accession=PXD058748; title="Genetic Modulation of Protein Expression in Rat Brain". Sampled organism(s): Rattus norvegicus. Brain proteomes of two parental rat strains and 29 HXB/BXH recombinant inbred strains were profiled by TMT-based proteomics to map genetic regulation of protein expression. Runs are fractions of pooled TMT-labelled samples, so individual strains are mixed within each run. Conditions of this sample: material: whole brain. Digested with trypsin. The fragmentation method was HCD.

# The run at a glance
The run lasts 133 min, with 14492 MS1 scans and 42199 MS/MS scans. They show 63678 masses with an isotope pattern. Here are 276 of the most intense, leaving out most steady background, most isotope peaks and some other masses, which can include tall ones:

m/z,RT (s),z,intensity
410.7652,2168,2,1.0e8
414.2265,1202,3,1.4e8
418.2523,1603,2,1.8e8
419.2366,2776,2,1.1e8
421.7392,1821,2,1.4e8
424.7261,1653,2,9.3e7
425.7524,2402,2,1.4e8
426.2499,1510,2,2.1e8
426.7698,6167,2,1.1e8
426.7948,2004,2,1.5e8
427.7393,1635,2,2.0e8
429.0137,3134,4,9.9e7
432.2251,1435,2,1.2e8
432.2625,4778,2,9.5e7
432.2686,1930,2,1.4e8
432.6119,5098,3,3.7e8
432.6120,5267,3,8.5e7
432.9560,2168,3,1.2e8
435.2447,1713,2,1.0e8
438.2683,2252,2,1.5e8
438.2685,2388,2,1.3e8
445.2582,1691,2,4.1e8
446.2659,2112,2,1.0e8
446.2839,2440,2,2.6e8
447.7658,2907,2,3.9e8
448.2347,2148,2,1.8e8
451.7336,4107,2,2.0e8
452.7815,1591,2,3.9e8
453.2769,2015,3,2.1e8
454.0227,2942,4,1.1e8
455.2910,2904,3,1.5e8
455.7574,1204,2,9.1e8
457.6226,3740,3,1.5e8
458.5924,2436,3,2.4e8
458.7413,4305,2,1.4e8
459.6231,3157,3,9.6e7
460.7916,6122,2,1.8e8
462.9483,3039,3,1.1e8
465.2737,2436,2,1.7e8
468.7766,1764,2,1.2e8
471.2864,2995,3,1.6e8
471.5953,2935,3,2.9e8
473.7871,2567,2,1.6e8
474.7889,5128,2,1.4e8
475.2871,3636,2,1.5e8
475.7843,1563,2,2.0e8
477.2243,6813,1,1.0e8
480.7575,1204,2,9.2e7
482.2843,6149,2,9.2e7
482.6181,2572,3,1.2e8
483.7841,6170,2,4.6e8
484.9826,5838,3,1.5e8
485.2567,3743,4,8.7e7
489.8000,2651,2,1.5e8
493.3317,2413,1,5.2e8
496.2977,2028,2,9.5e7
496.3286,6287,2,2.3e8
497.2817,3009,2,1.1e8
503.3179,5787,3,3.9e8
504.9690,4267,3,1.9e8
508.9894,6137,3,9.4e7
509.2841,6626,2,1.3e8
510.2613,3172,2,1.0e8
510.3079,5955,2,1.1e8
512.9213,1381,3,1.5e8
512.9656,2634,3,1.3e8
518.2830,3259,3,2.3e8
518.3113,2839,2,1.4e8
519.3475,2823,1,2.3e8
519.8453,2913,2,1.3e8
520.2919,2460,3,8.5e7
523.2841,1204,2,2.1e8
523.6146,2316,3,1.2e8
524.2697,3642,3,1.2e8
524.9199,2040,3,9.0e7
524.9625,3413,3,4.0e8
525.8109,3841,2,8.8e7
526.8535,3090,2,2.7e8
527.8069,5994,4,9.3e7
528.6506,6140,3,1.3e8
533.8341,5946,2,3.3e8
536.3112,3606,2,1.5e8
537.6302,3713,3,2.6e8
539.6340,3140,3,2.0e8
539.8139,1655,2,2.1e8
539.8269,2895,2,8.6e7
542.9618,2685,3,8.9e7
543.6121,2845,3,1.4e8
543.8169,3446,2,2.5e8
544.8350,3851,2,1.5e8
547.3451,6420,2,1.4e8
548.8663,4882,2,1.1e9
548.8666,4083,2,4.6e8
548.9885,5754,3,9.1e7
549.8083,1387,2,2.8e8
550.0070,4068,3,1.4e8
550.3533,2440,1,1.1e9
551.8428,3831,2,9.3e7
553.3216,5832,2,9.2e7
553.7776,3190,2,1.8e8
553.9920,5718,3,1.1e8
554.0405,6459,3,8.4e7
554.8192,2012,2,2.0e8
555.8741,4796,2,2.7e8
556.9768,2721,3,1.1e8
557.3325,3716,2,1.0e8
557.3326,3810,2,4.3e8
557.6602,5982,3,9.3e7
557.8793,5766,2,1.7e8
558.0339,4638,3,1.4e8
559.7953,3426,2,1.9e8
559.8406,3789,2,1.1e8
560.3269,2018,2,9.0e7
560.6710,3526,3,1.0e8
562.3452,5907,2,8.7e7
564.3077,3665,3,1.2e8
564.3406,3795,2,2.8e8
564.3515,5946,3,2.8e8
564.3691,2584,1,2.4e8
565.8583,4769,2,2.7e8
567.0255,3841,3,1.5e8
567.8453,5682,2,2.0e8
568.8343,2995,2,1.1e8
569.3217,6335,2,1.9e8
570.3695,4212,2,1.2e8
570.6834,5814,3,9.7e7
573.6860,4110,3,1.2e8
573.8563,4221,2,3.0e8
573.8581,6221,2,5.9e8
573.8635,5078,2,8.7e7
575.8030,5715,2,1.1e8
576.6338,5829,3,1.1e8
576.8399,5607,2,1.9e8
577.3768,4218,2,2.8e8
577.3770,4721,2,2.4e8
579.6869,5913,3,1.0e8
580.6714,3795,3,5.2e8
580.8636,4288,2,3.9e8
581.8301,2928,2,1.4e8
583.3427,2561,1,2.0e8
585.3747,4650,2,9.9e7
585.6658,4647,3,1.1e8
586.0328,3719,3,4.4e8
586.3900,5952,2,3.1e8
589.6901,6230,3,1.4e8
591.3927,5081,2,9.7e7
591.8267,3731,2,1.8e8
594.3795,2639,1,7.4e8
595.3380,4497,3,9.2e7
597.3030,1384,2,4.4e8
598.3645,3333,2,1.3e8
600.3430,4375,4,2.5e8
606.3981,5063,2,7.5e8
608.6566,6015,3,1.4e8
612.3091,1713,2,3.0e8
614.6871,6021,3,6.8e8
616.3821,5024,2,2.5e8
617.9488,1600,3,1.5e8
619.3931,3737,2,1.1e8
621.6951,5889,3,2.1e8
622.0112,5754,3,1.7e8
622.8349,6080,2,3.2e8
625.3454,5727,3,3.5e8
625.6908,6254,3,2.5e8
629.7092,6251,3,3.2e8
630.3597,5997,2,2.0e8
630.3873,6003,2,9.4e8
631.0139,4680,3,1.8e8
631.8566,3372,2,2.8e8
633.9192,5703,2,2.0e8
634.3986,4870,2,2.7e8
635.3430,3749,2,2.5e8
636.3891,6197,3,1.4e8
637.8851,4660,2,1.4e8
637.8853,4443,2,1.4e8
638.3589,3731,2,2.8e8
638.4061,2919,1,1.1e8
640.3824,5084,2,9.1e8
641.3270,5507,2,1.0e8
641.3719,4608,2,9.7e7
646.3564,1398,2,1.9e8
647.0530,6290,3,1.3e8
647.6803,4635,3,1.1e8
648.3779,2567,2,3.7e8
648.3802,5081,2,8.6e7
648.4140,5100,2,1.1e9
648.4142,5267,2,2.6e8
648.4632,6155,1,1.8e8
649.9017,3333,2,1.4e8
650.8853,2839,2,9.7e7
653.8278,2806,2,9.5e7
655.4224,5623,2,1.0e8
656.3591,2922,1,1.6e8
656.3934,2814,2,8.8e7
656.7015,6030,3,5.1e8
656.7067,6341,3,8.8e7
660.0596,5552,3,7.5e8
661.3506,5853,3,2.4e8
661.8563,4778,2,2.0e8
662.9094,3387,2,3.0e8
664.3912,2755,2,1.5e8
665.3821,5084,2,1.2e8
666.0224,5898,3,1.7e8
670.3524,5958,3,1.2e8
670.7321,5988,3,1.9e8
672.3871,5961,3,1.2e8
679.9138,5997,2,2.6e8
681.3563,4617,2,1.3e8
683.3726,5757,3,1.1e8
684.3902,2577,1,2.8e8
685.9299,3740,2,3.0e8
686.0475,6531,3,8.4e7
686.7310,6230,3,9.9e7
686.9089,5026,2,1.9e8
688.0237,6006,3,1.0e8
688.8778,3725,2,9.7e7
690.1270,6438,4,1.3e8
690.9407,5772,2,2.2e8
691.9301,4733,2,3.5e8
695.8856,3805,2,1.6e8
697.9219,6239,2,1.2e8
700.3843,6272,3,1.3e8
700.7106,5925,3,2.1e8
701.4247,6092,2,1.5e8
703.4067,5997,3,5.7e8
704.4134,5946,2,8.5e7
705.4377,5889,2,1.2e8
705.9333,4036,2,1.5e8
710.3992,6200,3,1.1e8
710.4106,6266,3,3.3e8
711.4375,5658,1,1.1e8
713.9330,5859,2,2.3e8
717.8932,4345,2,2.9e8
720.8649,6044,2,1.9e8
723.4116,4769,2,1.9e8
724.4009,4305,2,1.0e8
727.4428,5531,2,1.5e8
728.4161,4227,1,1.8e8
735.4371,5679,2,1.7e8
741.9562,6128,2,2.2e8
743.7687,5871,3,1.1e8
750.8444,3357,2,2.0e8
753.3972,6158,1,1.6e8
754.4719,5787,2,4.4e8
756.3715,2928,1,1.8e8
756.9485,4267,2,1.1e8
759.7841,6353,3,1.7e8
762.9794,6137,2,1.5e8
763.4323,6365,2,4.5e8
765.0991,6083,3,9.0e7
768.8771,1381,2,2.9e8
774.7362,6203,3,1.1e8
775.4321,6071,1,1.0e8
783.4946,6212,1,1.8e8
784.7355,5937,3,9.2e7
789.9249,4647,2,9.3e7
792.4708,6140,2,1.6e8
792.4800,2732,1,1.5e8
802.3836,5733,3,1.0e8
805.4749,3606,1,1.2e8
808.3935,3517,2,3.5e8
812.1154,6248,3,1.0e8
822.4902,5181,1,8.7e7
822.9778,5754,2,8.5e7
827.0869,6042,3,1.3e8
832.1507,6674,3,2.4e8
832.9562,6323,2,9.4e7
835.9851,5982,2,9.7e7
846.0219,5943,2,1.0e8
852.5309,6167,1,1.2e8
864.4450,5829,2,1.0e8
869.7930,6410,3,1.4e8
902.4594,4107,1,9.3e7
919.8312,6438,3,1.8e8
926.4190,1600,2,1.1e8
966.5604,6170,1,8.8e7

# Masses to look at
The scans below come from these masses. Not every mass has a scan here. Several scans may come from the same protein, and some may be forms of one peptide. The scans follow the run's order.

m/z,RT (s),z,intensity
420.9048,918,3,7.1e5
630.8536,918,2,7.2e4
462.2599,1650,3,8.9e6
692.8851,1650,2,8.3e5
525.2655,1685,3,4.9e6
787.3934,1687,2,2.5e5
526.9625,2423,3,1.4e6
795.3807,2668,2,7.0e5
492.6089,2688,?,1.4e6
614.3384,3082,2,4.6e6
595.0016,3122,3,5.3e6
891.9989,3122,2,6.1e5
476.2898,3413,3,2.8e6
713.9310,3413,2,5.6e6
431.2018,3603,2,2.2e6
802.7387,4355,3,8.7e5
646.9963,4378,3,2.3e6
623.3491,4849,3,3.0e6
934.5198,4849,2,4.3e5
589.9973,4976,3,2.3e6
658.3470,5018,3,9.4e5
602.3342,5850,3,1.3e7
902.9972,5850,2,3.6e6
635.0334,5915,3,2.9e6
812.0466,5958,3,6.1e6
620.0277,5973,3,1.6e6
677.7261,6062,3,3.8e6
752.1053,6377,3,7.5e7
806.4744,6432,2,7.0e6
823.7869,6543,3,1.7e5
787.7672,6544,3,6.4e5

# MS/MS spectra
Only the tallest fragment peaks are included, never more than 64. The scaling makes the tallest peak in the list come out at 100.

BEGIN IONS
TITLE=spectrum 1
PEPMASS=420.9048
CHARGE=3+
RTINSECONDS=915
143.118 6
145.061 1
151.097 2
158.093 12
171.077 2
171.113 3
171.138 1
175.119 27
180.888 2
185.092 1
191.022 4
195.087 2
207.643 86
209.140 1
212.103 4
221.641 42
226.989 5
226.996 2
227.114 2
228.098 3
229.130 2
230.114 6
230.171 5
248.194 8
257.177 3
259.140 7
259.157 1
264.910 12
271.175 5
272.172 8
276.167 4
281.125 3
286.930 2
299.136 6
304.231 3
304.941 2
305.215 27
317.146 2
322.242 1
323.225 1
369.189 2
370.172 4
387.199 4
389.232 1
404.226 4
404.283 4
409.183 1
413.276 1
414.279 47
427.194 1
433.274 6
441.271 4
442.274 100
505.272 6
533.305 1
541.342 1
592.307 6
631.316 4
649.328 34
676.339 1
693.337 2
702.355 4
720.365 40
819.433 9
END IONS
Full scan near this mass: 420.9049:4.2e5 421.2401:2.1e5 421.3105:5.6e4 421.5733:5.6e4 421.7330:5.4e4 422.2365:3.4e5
Top candidate: [+304.2071]-HVAGSTQTR
Assignment confidence: secure
Protein: GRAM domain containing 1B (Gramd1b, A0ABK0LIC7)
Peak assignments: {"143.118": "int VA-CO", "145.061": "int GS", "158.093": "y1-NH3", "171.113": "int VA", "175.119": "y1", "212.103": "int TQ-H2O", "221.641": "b1++", "230.114": "int TQ", "259.140": "y2-NH3", "271.175": "b2++", "276.167": "y2", "299.136": "int STQ-H2O", "305.215": "whole tag", "317.146": "int STQ", "387.199": "y3-NH3", "404.226": "y3", "414.279": "a1", "442.274": "b1", "505.272": "y4", "541.342": "b2", "592.307": "y5", "631.316": "y6-H2O", "649.328": "y6", "702.355": "y7-H2O", "720.365": "y7", "819.433": "y8"}

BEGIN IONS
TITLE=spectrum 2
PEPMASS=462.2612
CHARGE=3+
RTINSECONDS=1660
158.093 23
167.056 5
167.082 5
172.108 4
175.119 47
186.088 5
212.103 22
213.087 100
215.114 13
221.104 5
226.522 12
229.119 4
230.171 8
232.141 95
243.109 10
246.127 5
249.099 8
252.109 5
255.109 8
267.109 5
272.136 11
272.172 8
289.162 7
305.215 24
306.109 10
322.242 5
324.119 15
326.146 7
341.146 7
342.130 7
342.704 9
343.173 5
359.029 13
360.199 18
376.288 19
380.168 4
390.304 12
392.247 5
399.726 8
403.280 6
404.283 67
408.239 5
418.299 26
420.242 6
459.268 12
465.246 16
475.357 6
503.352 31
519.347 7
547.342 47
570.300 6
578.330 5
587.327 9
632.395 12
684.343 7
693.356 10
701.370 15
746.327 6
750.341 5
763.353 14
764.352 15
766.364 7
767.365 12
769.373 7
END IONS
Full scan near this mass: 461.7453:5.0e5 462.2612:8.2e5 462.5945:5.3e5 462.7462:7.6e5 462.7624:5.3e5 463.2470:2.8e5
Top candidate: [+304.2071]-IEHNQVANR
Assignment confidence: secure
Protein: Thymopoietin, isoform CRA_c (Tmpo, A6IFV7)
Peak assignments: {"158.093": "y1-NH3", "175.119": "y1", "272.136": "y2-NH3", "289.162": "y2", "305.215": "whole tag", "342.704": "b3++", "343.173": "y3-NH3", "360.199": "y3", "380.168": "int HNQ", "390.304": "a1", "399.726": "b4++", "418.299": "b1", "459.268": "y4", "519.347": "a2", "547.342": "b2", "570.300": "y5-NH3", "587.327": "y5", "684.343": "y6-NH3", "701.370": "y6"}

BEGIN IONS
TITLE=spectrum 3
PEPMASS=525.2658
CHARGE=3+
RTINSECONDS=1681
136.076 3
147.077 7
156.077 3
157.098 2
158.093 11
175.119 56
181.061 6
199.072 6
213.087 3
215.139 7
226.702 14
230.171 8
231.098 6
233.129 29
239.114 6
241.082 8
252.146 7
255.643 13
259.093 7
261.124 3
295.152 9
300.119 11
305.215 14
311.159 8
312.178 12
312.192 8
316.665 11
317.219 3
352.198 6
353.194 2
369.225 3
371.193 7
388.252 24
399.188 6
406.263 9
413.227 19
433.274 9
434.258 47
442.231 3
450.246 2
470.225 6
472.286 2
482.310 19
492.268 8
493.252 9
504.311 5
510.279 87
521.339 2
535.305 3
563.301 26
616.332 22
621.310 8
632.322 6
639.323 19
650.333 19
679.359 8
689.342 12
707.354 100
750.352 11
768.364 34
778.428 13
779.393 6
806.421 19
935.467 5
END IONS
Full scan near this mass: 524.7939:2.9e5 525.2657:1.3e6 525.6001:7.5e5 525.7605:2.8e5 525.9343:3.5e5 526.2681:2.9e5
Top candidate: [+304.2071]-EESGVEEPTHR
Assignment confidence: secure
Protein: Phosphatidylinositol-3,5-bisphosphate 3-phosphatase MTMR3 (Mtmr3, Q5PQT2)
Peak assignments: {"157.098": "int GV", "158.093": "y1-NH3", "175.119": "y1", "231.098": "int EE-CO", "239.114": "int TH", "241.082": "int EE-H2O", "255.643": "y4++", "259.093": "int EE", "295.152": "y2-NH3", "305.215": "whole tag", "311.159": "y5-H2O++", "312.178": "y2", "406.263": "a1", "413.227": "y3", "434.258": "b1", "492.268": "y4-H2O", "493.252": "y4-NH3", "510.279": "y4", "535.305": "a2", "563.301": "b2", "621.310": "y5-H2O", "632.322": "b3-H2O", "639.323": "y5", "650.333": "b3", "679.359": "a4", "689.342": "b4-H2O", "707.354": "b4", "750.352": "y6-H2O", "768.364": "y6", "778.428": "a5", "806.421": "b5", "935.467": "b6"}

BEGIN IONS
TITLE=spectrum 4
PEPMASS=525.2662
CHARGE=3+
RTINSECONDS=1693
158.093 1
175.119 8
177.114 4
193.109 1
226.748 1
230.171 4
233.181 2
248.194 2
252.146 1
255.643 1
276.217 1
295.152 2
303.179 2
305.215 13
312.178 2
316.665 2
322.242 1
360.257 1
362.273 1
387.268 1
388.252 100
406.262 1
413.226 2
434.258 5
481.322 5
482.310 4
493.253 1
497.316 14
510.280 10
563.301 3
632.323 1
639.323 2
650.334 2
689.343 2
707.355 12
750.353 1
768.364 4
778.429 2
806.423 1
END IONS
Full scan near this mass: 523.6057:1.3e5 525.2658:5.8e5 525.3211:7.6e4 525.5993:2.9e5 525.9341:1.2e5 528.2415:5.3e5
The same precursor as scan 3 and at about the same time. Recurring here: that scan's b5, y1, y2, y3, y4, y4++, y5 and y6.
Top candidate: [+304.2071]-EESGVEEPTHR
Assignment confidence: secure
Protein: Phosphatidylinositol-3,5-bisphosphate 3-phosphatase MTMR3 (Mtmr3, Q5PQT2)
Peak assignments: {"158.093": "y1-NH3", "175.119": "y1", "255.643": "y4++", "295.152": "y2-NH3", "305.215": "whole tag", "312.178": "y2", "406.262": "a1", "413.226": "y3", "434.258": "b1", "493.253": "y4-NH3", "510.280": "y4", "563.301": "b2", "632.323": "b3-H2O", "639.323": "y5", "650.334": "b3", "689.343": "b4-H2O", "707.355": "b4", "750.353": "y6-H2O", "768.364": "y6", "778.429": "a5", "806.423": "b5"}

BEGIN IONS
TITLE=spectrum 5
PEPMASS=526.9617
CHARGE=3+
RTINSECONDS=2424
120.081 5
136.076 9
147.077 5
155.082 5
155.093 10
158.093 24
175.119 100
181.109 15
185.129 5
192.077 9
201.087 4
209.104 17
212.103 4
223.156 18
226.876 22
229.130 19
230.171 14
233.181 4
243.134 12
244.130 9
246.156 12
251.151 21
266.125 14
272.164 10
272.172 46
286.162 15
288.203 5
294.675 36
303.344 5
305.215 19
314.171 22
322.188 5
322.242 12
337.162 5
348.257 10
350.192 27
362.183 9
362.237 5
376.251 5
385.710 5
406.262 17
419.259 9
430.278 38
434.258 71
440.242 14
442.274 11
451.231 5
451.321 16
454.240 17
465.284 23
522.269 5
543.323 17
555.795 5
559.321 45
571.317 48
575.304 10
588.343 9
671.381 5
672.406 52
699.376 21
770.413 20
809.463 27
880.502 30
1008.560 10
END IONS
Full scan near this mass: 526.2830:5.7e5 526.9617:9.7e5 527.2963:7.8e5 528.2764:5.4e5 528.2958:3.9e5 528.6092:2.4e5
Top candidate: [+304.2071]-EHQAHLEALAR
Assignment confidence: secure
Protein: Coiled-coil domain containing 177 (Ccdc177, D4A8V2)
Peak assignments: {"158.093": "y1-NH3", "175.119": "y1", "181.109": "int AH-CO", "185.129": "int AL", "201.087": "int EA", "209.104": "int AH", "223.156": "int HL-CO", "229.130": "y2-NH3", "243.134": "int LE", "246.156": "y2", "251.151": "int HL", "266.125": "int HQ", "286.162": "b2++", "305.215": "whole tag", "314.171": "int LEA", "322.188": "int AHL", "337.162": "int HQA", "350.192": "b3++", "385.710": "b4++", "406.262": "a1", "430.278": "y4", "434.258": "b1", "451.231": "int AHLE", "454.240": "b5++", "543.323": "a2", "559.321": "y5", "571.317": "b2", "575.304": "b7++", "671.381": "a3", "672.406": "y6", "699.376": "b3", "770.413": "b4", "809.463": "y7", "880.502": "y8", "1008.560": "y9"}

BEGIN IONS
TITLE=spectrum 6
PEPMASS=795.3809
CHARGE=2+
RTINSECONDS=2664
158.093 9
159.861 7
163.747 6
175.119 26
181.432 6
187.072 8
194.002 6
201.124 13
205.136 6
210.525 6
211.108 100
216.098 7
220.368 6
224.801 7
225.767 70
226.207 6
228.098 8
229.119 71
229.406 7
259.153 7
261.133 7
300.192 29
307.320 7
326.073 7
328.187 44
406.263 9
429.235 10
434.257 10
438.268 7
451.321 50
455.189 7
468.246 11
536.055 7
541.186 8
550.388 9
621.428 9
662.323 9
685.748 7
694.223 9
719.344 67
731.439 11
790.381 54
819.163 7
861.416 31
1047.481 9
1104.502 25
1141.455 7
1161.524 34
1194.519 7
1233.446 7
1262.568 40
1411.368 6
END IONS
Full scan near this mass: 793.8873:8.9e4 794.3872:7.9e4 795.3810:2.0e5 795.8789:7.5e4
Top candidate: [+42.0106]-SVVTGGGEAAGGTSGGGAR
Assignment confidence: secure
Protein: Protein phosphatase 1 regulatory subunit 14C (Ppp1r14c, Q8R4R9)
Peak assignments: {"158.093": "y1-NH3", "175.119": "y1", "187.072": "int GE", "201.124": "a2", "211.108": "b2-H2O", "216.098": "int TGG", "229.119": "b2", "300.192": "a3", "328.187": "b3", "429.235": "b4", "468.246": "b5-H2O", "662.323": "y8", "719.344": "y9", "790.381": "y10", "861.416": "y11", "1047.481": "y13", "1104.502": "y14", "1161.524": "y15", "1262.568": "y16"}

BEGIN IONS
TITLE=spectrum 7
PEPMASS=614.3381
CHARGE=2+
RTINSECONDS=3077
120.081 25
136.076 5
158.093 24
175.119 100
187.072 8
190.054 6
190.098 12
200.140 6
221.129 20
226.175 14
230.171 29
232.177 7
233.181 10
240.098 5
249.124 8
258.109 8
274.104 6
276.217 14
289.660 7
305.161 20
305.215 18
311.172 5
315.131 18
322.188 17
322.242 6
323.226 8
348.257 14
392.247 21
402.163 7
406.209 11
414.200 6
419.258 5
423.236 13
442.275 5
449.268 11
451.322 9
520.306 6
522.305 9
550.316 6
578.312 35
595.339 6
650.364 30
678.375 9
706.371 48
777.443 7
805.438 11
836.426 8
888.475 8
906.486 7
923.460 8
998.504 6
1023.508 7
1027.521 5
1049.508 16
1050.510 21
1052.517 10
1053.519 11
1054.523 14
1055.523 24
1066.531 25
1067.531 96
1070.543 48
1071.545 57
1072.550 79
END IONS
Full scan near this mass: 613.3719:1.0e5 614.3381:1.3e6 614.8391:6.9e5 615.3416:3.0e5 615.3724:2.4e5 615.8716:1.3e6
Top candidate: [+304.2071]-SGEQVTFR
Assignment confidence: secure
Protein: Complement factor H (Cfh, Q91YB6)
Peak assignments: {"120.081": "imm. F", "158.093": "y1-NH3", "175.119": "y1", "305.161": "y2-NH3", "305.215": "whole tag", "315.131": "int GEQ", "322.188": "y2", "392.247": "b1", "406.209": "y3-NH3", "414.200": "int GEQV", "423.236": "y3", "449.268": "b2", "522.305": "y4", "550.316": "a3", "578.312": "b3", "650.364": "y5", "678.375": "a4", "706.371": "b4", "777.443": "a5", "805.438": "b5", "836.426": "y7", "888.475": "b6-H2O", "906.486": "b6"}

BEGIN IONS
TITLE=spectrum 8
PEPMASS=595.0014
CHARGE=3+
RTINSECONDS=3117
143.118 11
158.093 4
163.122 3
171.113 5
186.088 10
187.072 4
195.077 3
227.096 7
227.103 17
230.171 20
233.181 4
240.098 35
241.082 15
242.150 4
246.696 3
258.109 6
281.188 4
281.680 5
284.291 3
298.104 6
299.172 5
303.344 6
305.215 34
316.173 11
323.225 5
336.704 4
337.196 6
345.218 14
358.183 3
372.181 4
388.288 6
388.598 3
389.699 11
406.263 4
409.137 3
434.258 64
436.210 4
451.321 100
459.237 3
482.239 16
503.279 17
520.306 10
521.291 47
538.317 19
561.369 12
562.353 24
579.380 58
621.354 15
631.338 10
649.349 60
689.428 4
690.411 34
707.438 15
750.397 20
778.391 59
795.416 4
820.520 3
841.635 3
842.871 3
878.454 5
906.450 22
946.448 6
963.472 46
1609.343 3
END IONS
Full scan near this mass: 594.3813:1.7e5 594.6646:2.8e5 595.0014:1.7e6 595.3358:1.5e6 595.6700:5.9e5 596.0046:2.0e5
Top candidate: [+304.2071]-ESQEQGLQQK[+304.2071]
Assignment confidence: secure
Protein: Huntingtin-interacting protein 1-related protein (Hip1r, Q99PW9)
Peak assignments: {"143.118": "int GL-CO", "158.093": "int QG-CO", "171.113": "int GL", "186.088": "int QG", "240.098": "int QE-H2O", "242.150": "int LQ", "258.109": "int QE", "281.680": "y2-NH3++", "299.172": "int QGL", "305.215": "whole tag", "406.263": "a1", "434.258": "b1", "451.321": "y1", "503.279": "b2-H2O", "521.291": "b2", "561.369": "y2-H2O", "562.353": "y2-NH3", "579.380": "y2", "621.354": "a3", "631.338": "b3-H2O", "649.349": "b3", "689.428": "y3-H2O", "690.411": "y3-NH3", "707.438": "y3", "750.397": "a4", "778.391": "b4", "820.520": "y4", "878.454": "a5", "906.450": "b5", "946.448": "b6-NH3", "963.472": "b6"}

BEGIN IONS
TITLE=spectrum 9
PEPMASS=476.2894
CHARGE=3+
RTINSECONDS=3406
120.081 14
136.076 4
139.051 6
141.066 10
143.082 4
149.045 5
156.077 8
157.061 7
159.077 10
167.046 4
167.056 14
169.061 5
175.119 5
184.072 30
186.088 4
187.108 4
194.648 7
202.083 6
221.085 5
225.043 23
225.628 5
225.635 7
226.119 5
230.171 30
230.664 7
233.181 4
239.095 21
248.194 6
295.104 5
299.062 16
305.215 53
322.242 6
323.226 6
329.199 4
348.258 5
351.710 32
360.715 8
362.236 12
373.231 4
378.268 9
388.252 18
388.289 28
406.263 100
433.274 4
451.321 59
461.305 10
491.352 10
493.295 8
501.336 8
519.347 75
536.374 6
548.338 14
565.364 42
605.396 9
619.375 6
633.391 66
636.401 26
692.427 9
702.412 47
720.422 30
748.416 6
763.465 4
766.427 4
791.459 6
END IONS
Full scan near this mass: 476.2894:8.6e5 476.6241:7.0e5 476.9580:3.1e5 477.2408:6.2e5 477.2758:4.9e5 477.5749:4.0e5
Top candidate: [+304.2071]-TLNSAANK[+304.2071]
Assignment confidence: secure
Protein: Protein RUFY3 (Rufy3, Q5FVJ0)
Peak assignments: {"141.066": "int SA-H2O", "143.082": "int AA", "159.077": "int SA", "184.072": "int NS-H2O", "186.088": "int AN", "202.083": "int NS", "305.215": "whole tag", "378.268": "a1", "406.263": "b1", "451.321": "y1", "491.352": "a2", "501.336": "b2-H2O", "519.347": "b2", "548.338": "y2-NH3", "565.364": "y2", "605.396": "a3", "619.375": "y3-NH3", "633.391": "b3", "636.401": "y3", "692.427": "a4", "702.412": "b4-H2O", "720.422": "b4", "763.465": "a5", "791.459": "b5"}

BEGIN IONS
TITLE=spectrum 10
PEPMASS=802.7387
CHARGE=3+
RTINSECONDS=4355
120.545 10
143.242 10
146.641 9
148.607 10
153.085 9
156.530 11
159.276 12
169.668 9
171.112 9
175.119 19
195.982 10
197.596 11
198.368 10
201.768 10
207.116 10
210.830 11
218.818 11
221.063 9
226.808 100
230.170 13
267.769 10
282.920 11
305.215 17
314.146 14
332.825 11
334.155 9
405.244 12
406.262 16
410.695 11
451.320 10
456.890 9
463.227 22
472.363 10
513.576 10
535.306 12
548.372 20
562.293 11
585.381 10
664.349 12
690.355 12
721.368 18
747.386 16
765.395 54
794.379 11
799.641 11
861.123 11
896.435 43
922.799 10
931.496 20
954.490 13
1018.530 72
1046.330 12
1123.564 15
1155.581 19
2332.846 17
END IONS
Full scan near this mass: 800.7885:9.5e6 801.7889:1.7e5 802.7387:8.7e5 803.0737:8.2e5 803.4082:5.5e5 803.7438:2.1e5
Top candidate: [+304.2071]-TEETMLNQHSQLQVSSNR
Assignment confidence: secure
Protein: Prickle planar cell polarity protein 2 (Prickle2, A0ABK0LLG8)
Peak assignments: {"175.119": "y1", "305.215": "whole tag", "406.262": "b1", "463.227": "y4", "535.306": "b2", "562.293": "y5", "664.349": "b3", "690.355": "y6", "747.386": "b4-H2O", "765.395": "b4", "896.435": "b5", "931.496": "y8", "1018.530": "y9", "1123.564": "b7", "1155.581": "y10"}

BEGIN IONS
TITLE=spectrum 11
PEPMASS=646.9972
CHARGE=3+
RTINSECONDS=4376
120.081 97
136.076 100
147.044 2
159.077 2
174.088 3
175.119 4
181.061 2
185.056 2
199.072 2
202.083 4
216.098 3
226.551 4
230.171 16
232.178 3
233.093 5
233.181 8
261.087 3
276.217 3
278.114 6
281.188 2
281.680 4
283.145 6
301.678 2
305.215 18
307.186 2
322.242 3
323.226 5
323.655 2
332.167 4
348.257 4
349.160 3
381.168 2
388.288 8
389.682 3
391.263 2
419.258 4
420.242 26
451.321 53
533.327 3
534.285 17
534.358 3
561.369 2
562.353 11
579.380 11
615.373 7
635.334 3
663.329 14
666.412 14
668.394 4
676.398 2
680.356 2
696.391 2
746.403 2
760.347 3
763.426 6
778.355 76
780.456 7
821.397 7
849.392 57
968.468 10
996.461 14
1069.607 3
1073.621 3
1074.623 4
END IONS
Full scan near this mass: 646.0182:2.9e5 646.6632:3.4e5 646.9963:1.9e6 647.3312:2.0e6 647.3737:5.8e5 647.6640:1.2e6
Top candidate: [+304.2071]-DNEDAFYNSQK[+304.2071]
Assignment confidence: secure
Protein: TBC1 domain family member 4 (Tbc1d4, D3ZGN0)
Peak assignments: {"120.081": "imm. F", "136.076": "imm. Y", "174.088": "int NS-CO", "202.083": "int NS", "216.098": "int SQ", "278.114": "int YN", "281.680": "y2-NH3++", "305.215": "whole tag", "420.242": "b1", "451.321": "y1", "534.285": "b2", "561.369": "y2-H2O", "562.353": "y2-NH3", "579.380": "y2", "635.334": "a3", "663.329": "b3", "666.412": "y3", "760.347": "b4-H2O", "763.426": "y4-NH3", "778.355": "b4", "780.456": "y4", "821.397": "a5", "849.392": "b5", "968.468": "a6", "996.461": "b6"}

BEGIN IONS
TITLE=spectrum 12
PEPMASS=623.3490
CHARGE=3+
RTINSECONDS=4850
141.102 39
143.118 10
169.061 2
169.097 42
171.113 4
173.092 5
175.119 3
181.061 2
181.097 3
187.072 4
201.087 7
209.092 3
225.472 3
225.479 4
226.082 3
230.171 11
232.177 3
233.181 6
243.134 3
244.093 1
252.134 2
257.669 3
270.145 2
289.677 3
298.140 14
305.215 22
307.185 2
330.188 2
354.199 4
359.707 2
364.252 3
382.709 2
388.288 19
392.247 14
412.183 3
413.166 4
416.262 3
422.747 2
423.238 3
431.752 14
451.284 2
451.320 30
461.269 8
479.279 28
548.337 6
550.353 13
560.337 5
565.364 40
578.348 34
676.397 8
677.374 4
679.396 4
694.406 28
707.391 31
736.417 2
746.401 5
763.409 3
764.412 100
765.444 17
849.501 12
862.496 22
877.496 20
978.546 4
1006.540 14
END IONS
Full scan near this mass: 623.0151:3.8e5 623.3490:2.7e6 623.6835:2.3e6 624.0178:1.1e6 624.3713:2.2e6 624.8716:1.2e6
Top candidate: [+304.2071]-SSVEGLEPAENK[+304.2071]
Assignment confidence: secure
Protein: Signal recognition particle 14 kDa protein (Srp14, A0A8I5Y6U5)
Peak assignments: {"141.102": "int PA-CO", "143.118": "int GL-CO", "169.061": "int EG-H2O", "169.097": "int PA", "171.113": "int GL", "173.092": "int AE-CO", "187.072": "int EG", "201.087": "int AE", "226.082": "int EN-H2O", "243.134": "int LE", "244.093": "int EN", "298.140": "int EPA", "305.215": "whole tag", "364.252": "a1", "392.247": "b1", "412.183": "int PAEN", "422.747": "y5-H2O++", "423.238": "y5-NH3++", "431.752": "y5++", "451.284": "a2", "451.320": "y1", "461.269": "b2-H2O", "479.279": "b2", "548.337": "y2-NH3", "550.353": "a3", "560.337": "b3-H2O", "565.364": "y2", "578.348": "b3", "676.397": "y3-H2O", "677.374": "y3-NH3", "679.396": "a4", "694.406": "y3", "707.391": "b4", "736.417": "a5", "746.401": "b5-H2O", "764.412": "b5", "765.444": "y4", "849.501": "a6", "862.496": "y5", "877.496": "b6", "978.546": "a7", "1006.540": "b7"}

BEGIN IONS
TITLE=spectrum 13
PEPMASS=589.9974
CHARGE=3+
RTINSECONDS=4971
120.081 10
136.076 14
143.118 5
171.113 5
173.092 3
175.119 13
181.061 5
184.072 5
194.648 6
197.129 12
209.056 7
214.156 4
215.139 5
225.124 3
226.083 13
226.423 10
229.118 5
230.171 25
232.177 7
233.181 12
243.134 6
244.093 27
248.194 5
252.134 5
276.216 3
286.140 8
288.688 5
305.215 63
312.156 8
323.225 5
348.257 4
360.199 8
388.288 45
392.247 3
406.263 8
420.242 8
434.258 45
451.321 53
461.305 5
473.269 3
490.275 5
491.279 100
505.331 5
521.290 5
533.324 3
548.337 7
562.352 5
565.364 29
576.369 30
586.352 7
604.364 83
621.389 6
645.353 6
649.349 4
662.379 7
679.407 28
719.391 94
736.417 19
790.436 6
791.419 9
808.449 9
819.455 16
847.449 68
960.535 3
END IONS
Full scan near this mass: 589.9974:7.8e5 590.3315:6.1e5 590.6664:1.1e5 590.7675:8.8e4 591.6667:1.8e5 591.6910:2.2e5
Top candidate: [+304.2071]-EGIDQLENNK[+304.2071]
Assignment confidence: secure
Protein: Formin homology 2 domain containing 3 (Fhod3, F1LRX2)
Peak assignments: {"143.118": "int GI-CO", "171.113": "int GI", "215.139": "int LE-CO", "225.124": "int LE-H2O", "229.118": "int ID", "243.134": "int LE", "244.093": "int DQ", "286.140": "int GID", "305.215": "whole tag", "406.263": "a1", "434.258": "b1", "451.321": "y1", "473.269": "b2-H2O", "491.279": "b2", "548.337": "y2-NH3", "565.364": "y2", "576.369": "a3", "586.352": "b3-H2O", "604.364": "b3", "662.379": "y3-NH3", "679.407": "y3", "719.391": "b4", "790.436": "y4-H2O", "791.419": "y4-NH3", "808.449": "y4", "819.455": "a5", "847.449": "b5", "960.535": "b6"}

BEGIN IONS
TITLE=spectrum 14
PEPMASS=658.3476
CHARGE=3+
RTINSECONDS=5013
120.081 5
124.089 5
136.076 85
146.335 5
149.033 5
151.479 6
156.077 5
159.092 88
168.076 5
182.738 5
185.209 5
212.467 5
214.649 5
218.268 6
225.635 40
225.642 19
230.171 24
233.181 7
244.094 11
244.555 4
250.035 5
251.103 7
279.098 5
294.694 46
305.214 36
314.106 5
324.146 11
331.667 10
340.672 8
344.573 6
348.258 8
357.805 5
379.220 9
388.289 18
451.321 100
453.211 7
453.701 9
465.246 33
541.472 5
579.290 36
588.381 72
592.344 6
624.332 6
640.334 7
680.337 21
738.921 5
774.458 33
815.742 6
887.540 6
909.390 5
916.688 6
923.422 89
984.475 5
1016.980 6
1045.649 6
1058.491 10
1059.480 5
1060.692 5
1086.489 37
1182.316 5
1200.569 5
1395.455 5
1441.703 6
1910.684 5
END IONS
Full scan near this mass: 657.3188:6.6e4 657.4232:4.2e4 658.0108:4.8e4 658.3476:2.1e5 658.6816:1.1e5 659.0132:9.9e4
Top candidate: [+304.2071]-C[+57.0215]NTQDYIWHK[+304.2071]
Assignment confidence: secure
Protein: Chondroitin sulfate proteoglycan 5 (Cspg5, Q9ERQ6)
Peak assignments: {"136.076": "imm. Y", "159.092": "imm. W", "244.094": "int QD", "251.103": "int DY-CO", "279.098": "int DY", "294.694": "y2++", "305.214": "whole tag", "324.146": "int WH", "379.220": "y3-NH3++", "451.321": "y1", "465.246": "b1", "579.290": "b2", "588.381": "y2", "680.337": "b3", "774.458": "y3", "887.540": "y4", "923.422": "b5", "1058.491": "a6", "1086.489": "b6"}

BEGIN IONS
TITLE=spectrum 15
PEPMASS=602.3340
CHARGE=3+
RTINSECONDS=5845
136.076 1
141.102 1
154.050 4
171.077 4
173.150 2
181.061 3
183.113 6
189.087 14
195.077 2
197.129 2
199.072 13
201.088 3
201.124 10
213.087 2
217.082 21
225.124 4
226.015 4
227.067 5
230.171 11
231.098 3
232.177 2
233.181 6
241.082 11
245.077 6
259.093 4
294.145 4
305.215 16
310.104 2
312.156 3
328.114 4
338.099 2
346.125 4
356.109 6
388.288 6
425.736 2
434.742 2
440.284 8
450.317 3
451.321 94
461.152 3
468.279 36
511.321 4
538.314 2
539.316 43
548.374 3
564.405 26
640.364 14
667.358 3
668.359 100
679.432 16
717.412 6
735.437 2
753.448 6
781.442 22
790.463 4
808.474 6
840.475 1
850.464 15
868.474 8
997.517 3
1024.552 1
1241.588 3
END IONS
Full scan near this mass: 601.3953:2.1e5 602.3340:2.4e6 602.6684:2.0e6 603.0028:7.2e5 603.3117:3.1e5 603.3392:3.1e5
Top candidate: [+304.2071]-YAELSEEDLK[+304.2071]
Assignment confidence: secure
Protein: NAD kinase 2, mitochondrial (Nadk2, Q1HCL7)
Peak assignments: {"136.076": "imm. Y", "183.113": "int LS-H2O", "189.087": "int SE-CO", "199.072": "int SE-H2O", "201.088": "int AE", "201.124": "int LS", "217.082": "int SE", "227.067": "int ED-H2O", "231.098": "int EE-CO", "241.082": "int EE-H2O", "245.077": "int ED", "259.093": "int EE", "305.215": "whole tag", "328.114": "int SEE-H2O", "346.125": "int SEE", "440.284": "a1", "451.321": "y1", "461.152": "int SEED", "468.279": "b1", "511.321": "a2", "539.316": "b2", "564.405": "y2", "640.364": "a3", "668.359": "b3", "679.432": "y3", "753.448": "a4", "781.442": "b4", "790.463": "y4-H2O", "808.474": "y4", "840.475": "a5", "850.464": "b5-H2O", "868.474": "b5", "997.517": "b6", "1024.552": "y6", "1241.588": "b8"}

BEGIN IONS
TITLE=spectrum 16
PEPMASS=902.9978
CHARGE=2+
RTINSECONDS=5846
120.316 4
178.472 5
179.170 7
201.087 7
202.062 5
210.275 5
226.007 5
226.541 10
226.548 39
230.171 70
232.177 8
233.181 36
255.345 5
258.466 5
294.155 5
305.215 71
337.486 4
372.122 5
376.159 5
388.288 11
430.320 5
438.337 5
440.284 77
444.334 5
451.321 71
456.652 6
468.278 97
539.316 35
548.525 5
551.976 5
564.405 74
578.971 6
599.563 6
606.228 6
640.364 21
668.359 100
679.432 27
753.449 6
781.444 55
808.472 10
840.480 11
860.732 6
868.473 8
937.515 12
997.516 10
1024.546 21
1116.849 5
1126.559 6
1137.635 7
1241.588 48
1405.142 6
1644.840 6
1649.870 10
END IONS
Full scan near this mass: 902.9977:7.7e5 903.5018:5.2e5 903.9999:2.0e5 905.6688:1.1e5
Same neutral mass as scan 15, at another charge and at about the same time. Recurring here: that scan's b5, b6, b8, y1, y2, y3, y4 and y6.
Top candidate: [+304.2071]-YAELSEEDLK[+304.2071]
Assignment confidence: secure
Protein: NAD kinase 2, mitochondrial (Nadk2, Q1HCL7)
Peak assignments: {"201.087": "int AE", "305.215": "whole tag", "440.284": "a1", "451.321": "y1", "468.278": "b1", "539.316": "b2", "564.405": "y2", "640.364": "a3", "668.359": "b3", "679.432": "y3", "753.449": "a4", "781.444": "b4", "808.472": "y4", "840.480": "a5", "868.473": "b5", "937.515": "y5", "997.516": "b6", "1024.546": "y6", "1126.559": "b7", "1137.635": "y7", "1241.588": "b8"}

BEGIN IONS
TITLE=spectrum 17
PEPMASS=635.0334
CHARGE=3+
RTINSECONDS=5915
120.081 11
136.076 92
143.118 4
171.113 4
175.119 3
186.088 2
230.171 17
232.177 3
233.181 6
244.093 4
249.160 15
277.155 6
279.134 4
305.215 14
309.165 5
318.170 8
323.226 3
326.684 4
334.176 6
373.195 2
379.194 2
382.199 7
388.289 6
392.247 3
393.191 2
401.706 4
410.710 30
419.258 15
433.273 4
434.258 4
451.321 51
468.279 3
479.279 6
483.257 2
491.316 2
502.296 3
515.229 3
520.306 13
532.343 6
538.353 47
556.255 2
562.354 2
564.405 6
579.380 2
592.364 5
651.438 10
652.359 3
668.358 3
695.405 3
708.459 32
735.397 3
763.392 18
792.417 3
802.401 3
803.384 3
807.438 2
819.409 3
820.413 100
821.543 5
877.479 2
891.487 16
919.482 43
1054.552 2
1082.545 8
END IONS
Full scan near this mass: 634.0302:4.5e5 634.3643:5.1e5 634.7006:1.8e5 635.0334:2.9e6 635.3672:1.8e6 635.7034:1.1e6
Top candidate: [+304.2071]-NTDQGVYLGLSK[+304.2071]
Assignment confidence: secure
Protein: Syntaxin-5 (Stx5, Q08851)
Peak assignments: {"136.076": "imm. Y", "143.118": "int LG-CO", "171.113": "int LG", "186.088": "int QG", "244.093": "int DQ", "249.160": "int YL-CO", "277.155": "int YL", "305.215": "whole tag", "334.176": "int YLG", "419.258": "b1", "451.321": "y1", "502.296": "b2-H2O", "520.306": "b2", "538.353": "y2", "651.438": "y3", "708.459": "y4", "735.397": "a4", "763.392": "b4", "792.417": "a5", "802.401": "b5-H2O", "803.384": "b5-NH3", "820.413": "b5", "821.543": "y5", "891.487": "a6", "919.482": "b6", "1054.552": "a7", "1082.545": "b7"}

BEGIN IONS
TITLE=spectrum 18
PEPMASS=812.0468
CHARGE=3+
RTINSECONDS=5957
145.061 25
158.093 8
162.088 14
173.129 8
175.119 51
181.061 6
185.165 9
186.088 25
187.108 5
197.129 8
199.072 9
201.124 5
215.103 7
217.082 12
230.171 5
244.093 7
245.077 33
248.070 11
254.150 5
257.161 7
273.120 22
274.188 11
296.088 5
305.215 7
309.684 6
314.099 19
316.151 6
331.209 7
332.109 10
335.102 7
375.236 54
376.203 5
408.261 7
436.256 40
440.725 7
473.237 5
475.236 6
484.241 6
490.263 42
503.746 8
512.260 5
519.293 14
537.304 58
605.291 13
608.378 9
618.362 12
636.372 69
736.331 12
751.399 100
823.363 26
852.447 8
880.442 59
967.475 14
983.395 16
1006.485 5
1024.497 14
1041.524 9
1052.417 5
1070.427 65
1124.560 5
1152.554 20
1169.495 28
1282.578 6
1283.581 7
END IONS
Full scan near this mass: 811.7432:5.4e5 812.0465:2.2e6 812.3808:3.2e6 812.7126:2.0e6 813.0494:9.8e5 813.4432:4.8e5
Top candidate: [+304.2071]-MTVDESGQLVSC[+57.0215]SMDDTVR
Assignment confidence: secure
Protein: WD repeat-containing protein 1 (Wdr1, Q5RKI0)
Peak assignments: {"145.061": "int SG", "158.093": "y1-NH3", "173.129": "int TV-CO", "175.119": "y1", "186.088": "int GQ", "187.108": "int VS", "199.072": "int ES-H2O", "201.124": "int TV", "215.103": "int VD", "217.082": "int ES", "245.077": "int DE", "248.070": "int SC[+57.0215]", "257.161": "y2-NH3", "273.120": "int SGQ", "274.188": "y2", "305.215": "whole tag", "314.099": "int DES-H2O", "316.151": "int TVD", "332.109": "int DES", "335.102": "int SC[+57.0215]S", "375.236": "y3", "408.261": "a1", "436.256": "b1", "473.237": "y4-NH3", "490.263": "y4", "519.293": "b2-H2O", "537.304": "b2", "605.291": "y5", "608.378": "a3", "618.362": "b3-H2O", "636.372": "b3", "736.331": "y6", "751.399": "b4", "823.363": "y7", "852.447": "a5", "880.442": "b5", "967.475": "b6", "983.395": "y8", "1006.485": "b7-H2O", "1024.497": "b7", "1052.417": "y9-H2O", "1070.427": "y9", "1124.560": "a8", "1152.554": "b8", "1169.495": "y10", "1282.578": "y11", "1283.581": "y11 isotope"}

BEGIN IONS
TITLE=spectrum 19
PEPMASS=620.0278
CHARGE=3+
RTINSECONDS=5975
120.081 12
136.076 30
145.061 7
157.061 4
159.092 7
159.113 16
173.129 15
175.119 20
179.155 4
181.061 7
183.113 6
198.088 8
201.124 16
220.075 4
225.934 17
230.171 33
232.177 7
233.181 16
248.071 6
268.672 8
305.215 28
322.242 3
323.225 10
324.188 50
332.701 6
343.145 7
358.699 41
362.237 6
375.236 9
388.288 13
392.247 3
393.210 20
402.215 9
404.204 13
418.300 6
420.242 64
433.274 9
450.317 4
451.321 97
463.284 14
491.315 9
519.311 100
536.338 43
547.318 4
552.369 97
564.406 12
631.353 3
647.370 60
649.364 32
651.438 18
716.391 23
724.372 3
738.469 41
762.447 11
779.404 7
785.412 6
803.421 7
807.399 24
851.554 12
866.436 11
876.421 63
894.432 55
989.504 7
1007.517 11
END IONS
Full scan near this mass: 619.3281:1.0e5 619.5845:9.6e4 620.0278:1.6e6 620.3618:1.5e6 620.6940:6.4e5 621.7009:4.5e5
Top candidate: [+304.2071]-DVQC[+57.0215]SIISVTK[+304.2071]
Assignment confidence: secure
Protein: S-adenosylmethionine decarboxylase proenzyme (Amd1, P17708)
Peak assignments: {"173.129": "int SI-CO", "183.113": "int SI-H2O", "201.124": "int SI", "220.075": "int C[+57.0215]S-CO", "248.071": "int C[+57.0215]S", "305.215": "whole tag", "392.247": "a1", "420.242": "b1", "451.321": "y1", "491.315": "a2", "519.311": "b2", "552.369": "y2", "647.370": "b3", "651.438": "y3", "738.469": "y4", "779.404": "a4", "807.399": "b4", "851.554": "y5", "866.436": "a5", "876.421": "b5-H2O", "894.432": "b5", "989.504": "b6-H2O", "1007.517": "b6"}

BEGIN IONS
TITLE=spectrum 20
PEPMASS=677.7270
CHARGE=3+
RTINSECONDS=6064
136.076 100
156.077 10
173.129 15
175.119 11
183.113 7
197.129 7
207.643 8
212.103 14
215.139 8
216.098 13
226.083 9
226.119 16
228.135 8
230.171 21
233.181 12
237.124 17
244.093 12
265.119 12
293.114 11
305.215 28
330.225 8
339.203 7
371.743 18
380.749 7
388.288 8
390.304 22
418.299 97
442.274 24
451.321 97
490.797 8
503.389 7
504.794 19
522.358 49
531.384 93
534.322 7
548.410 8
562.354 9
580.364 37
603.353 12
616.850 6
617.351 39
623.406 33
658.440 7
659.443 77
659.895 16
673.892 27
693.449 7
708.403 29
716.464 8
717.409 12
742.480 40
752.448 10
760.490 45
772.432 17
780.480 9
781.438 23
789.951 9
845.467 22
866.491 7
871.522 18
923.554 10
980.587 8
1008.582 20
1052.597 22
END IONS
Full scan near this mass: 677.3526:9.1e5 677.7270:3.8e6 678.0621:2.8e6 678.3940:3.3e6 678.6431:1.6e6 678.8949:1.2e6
Top candidate: [+304.2071]-LIQTYELNETAK[+304.2071]
Assignment confidence: secure
Protein: Phosphoinositide phospholipase C (Plcd3, A0ABK0LMR7)
Peak assignments: {"136.076": "imm. Y", "216.098": "int NE-CO", "226.083": "int NE-H2O", "228.135": "int LN", "237.124": "int TY-CO", "244.093": "int NE", "265.119": "int TY", "293.114": "int YE", "305.215": "whole tag", "390.304": "a1", "418.299": "b1", "451.321": "y1", "503.389": "a2", "522.358": "y2", "531.384": "b2", "623.406": "y3", "659.443": "b3", "742.480": "b4-H2O", "752.448": "y4", "760.490": "b4", "866.491": "y5", "923.554": "b5", "1052.597": "b6"}

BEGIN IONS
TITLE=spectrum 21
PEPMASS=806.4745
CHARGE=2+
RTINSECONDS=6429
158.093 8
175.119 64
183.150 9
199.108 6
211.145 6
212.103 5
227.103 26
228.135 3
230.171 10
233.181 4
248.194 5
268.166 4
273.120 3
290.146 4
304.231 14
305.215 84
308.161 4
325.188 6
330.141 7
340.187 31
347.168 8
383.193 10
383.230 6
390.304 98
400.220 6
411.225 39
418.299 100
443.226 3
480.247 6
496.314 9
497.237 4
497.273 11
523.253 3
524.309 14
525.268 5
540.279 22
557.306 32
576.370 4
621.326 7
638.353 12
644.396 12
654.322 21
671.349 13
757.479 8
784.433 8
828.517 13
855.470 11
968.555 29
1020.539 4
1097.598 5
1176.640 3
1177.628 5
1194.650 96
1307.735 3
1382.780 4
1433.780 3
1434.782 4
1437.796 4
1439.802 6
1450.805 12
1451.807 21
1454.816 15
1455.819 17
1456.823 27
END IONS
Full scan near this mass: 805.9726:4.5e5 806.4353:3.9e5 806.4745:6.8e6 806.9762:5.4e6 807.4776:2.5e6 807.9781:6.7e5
Top candidate: [+304.2071]-IPELAINPLGDR
Assignment confidence: secure
Protein: Calcineurin B homologous protein 1 (Chp1, P61023)
Peak assignments: {"158.093": "y1-NH3", "175.119": "y1", "183.150": "int PL-CO", "199.108": "int PE-CO", "211.145": "int PL", "212.103": "int NP", "227.103": "int PE", "228.135": "int IN", "268.166": "int PLG", "273.120": "y2-NH3", "290.146": "y2", "305.215": "whole tag", "325.188": "int INP", "330.141": "y3-NH3", "340.187": "int PEL", "347.168": "y3", "383.193": "int PLGD", "390.304": "a1", "411.225": "int PELA", "418.299": "b1", "443.226": "y4-NH3", "524.309": "int PELAI", "540.279": "y5-NH3", "557.306": "y5", "638.353": "int PELAIN", "644.396": "b3", "654.322": "y6-NH3", "671.349": "y6", "757.479": "b4", "784.433": "y7", "828.517": "b5", "855.470": "y8", "968.555": "y9", "1097.598": "y10", "1176.640": "y11-H2O", "1177.628": "y11-NH3", "1194.650": "y11"}

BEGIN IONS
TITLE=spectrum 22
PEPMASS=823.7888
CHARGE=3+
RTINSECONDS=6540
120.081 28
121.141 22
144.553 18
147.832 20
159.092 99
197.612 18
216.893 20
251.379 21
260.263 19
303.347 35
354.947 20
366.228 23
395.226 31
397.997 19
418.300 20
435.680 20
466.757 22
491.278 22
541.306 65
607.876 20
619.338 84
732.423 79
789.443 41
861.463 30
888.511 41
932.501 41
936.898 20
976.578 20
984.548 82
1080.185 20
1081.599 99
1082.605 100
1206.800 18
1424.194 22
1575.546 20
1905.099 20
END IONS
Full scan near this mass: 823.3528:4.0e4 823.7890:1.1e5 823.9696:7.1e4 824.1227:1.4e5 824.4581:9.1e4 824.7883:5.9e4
Top candidate: [+304.2071]-GEQLGVVTNWPPSLEAALQR
Assignment confidence: probable
Protein: Disco-interacting protein 2 homolog C (Dip2c, D3ZZB0)
Peak assignments: {"159.092": "imm. W", "491.278": "b2", "541.306": "y10++", "619.338": "b3", "732.423": "b4", "789.443": "b5", "888.511": "b6", "984.548": "y9", "1081.599": "y10", "1082.605": "y10 isotope"}

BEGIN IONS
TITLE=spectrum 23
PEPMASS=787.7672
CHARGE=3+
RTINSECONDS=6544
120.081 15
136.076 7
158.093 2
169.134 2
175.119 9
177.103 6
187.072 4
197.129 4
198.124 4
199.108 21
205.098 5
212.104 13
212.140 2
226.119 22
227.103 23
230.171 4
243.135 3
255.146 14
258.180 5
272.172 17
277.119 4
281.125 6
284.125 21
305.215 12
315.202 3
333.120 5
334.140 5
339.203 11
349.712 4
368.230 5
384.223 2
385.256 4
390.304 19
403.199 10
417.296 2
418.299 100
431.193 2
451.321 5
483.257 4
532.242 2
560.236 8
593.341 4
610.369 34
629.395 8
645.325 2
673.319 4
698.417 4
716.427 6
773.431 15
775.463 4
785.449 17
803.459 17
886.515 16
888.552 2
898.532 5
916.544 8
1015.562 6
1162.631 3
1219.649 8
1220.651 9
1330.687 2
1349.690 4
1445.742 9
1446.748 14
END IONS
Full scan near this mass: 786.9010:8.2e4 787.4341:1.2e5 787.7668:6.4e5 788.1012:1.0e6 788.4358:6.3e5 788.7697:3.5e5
Top candidate: [+304.2071]-LPNSSLPEGFELYPQLPR
Assignment confidence: secure
Protein: RNA polymerase II-associated protein 1 (Rpap1, Q3T1I9)
Peak assignments: {"120.081": "imm. F", "136.076": "imm. Y", "158.093": "y1-NH3", "175.119": "y1", "177.103": "int GF-CO", "187.072": "int EG", "198.124": "int PQ-CO", "199.108": "int PE-CO", "205.098": "int GF", "212.104": "int PN", "226.119": "int PQ", "227.103": "int PE", "243.135": "int EL", "255.146": "y2-NH3", "272.172": "y2", "277.119": "int FE", "284.125": "int PEG", "305.215": "whole tag", "334.140": "int EGF", "339.203": "int PQL", "368.230": "y3-NH3", "385.256": "y3", "390.304": "a1", "418.299": "b1", "431.193": "int PEGF", "560.236": "int PEGFE", "593.341": "y5-NH3", "610.369": "y5", "629.395": "b3", "673.319": "int PEGFEL", "698.417": "b4-H2O", "716.427": "b4", "773.431": "y6", "775.463": "a5", "785.449": "b5-H2O", "803.459": "b5", "886.515": "y7", "888.552": "a6", "898.532": "b6-H2O", "916.544": "b6", "1015.562": "y8", "1162.631": "y9", "1219.649": "y10", "1220.651": "y10 isotope", "1330.687": "y11-H2O", "1445.742": "y12", "1446.748": "y12 isotope"}

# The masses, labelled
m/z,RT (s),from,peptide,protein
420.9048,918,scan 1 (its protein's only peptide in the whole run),[+304.2071]-HVAGSTQTR,Gramd1b (rests on one peptide)
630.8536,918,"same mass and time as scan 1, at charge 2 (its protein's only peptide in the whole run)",[+304.2071]-HVAGSTQTR,Gramd1b (rests on one peptide)
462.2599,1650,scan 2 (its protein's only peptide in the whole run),[+304.2071]-IEHNQVANR,Tmpo (rests on one peptide)
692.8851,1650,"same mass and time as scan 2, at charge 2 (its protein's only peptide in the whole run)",[+304.2071]-IEHNQVANR,Tmpo (rests on one peptide)
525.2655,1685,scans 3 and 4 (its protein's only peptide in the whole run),[+304.2071]-EESGVEEPTHR,Mtmr3 (rests on one peptide)
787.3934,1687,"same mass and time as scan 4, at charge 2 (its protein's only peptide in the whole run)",[+304.2071]-EESGVEEPTHR,Mtmr3 (rests on one peptide)
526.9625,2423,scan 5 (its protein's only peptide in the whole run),[+304.2071]-EHQAHLEALAR,Ccdc177 (rests on one peptide)
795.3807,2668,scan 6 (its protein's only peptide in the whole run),[+42.0106]-SVVTGGGEAAGGTSGGGAR,Ppp1r14c (rests on one peptide)
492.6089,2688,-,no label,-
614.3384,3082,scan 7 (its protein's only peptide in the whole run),[+304.2071]-SGEQVTFR,Cfh (rests on one peptide)
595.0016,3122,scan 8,[+304.2071]-ESQEQGLQQK[+304.2071],Hip1r
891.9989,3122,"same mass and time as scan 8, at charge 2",[+304.2071]-ESQEQGLQQK[+304.2071],Hip1r
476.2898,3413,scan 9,[+304.2071]-TLNSAANK[+304.2071],Rufy3
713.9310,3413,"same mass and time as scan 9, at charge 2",[+304.2071]-TLNSAANK[+304.2071],Rufy3
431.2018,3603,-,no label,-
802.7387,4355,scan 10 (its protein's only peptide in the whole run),[+304.2071]-TEETMLNQHSQLQVSSNR,Prickle2 (rests on one peptide)
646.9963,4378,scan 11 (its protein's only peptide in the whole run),[+304.2071]-DNEDAFYNSQK[+304.2071],Tbc1d4 (rests on one peptide)
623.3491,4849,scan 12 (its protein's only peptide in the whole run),[+304.2071]-SSVEGLEPAENK[+304.2071],Srp14 (rests on one peptide)
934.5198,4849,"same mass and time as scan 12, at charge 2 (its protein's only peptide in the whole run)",[+304.2071]-SSVEGLEPAENK[+304.2071],Srp14 (rests on one peptide)
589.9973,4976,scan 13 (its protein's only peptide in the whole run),[+304.2071]-EGIDQLENNK[+304.2071],Fhod3 (rests on one peptide)
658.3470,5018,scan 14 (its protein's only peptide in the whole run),[+304.2071]-C[+57.0215]NTQDYIWHK[+304.2071],Cspg5 (rests on one peptide)
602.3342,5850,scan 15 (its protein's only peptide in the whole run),[+304.2071]-YAELSEEDLK[+304.2071],Nadk2 (rests on one peptide)
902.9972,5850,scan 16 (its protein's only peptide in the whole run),[+304.2071]-YAELSEEDLK[+304.2071],Nadk2 (rests on one peptide)
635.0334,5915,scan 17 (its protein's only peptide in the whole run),[+304.2071]-NTDQGVYLGLSK[+304.2071],Stx5 (rests on one peptide)
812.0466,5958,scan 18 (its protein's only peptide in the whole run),[+304.2071]-MTVDESGQLVSC[+57.0215]SMDDTVR,Wdr1 (rests on one peptide)
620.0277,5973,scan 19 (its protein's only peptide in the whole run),[+304.2071]-DVQC[+57.0215]SIISVTK[+304.2071],Amd1 (rests on one peptide)
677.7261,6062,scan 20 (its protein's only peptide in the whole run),[+304.2071]-LIQTYELNETAK[+304.2071],Plcd3 (rests on one peptide)
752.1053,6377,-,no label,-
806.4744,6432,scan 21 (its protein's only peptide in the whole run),[+304.2071]-IPELAINPLGDR,Chp1 (rests on one peptide)
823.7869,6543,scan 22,[+304.2071]-GEQLGVVTNWPPSLEAALQR,Dip2c
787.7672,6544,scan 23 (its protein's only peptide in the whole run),[+304.2071]-LPNSSLPEGFELYPQLPR,Rpap1 (rests on one peptide)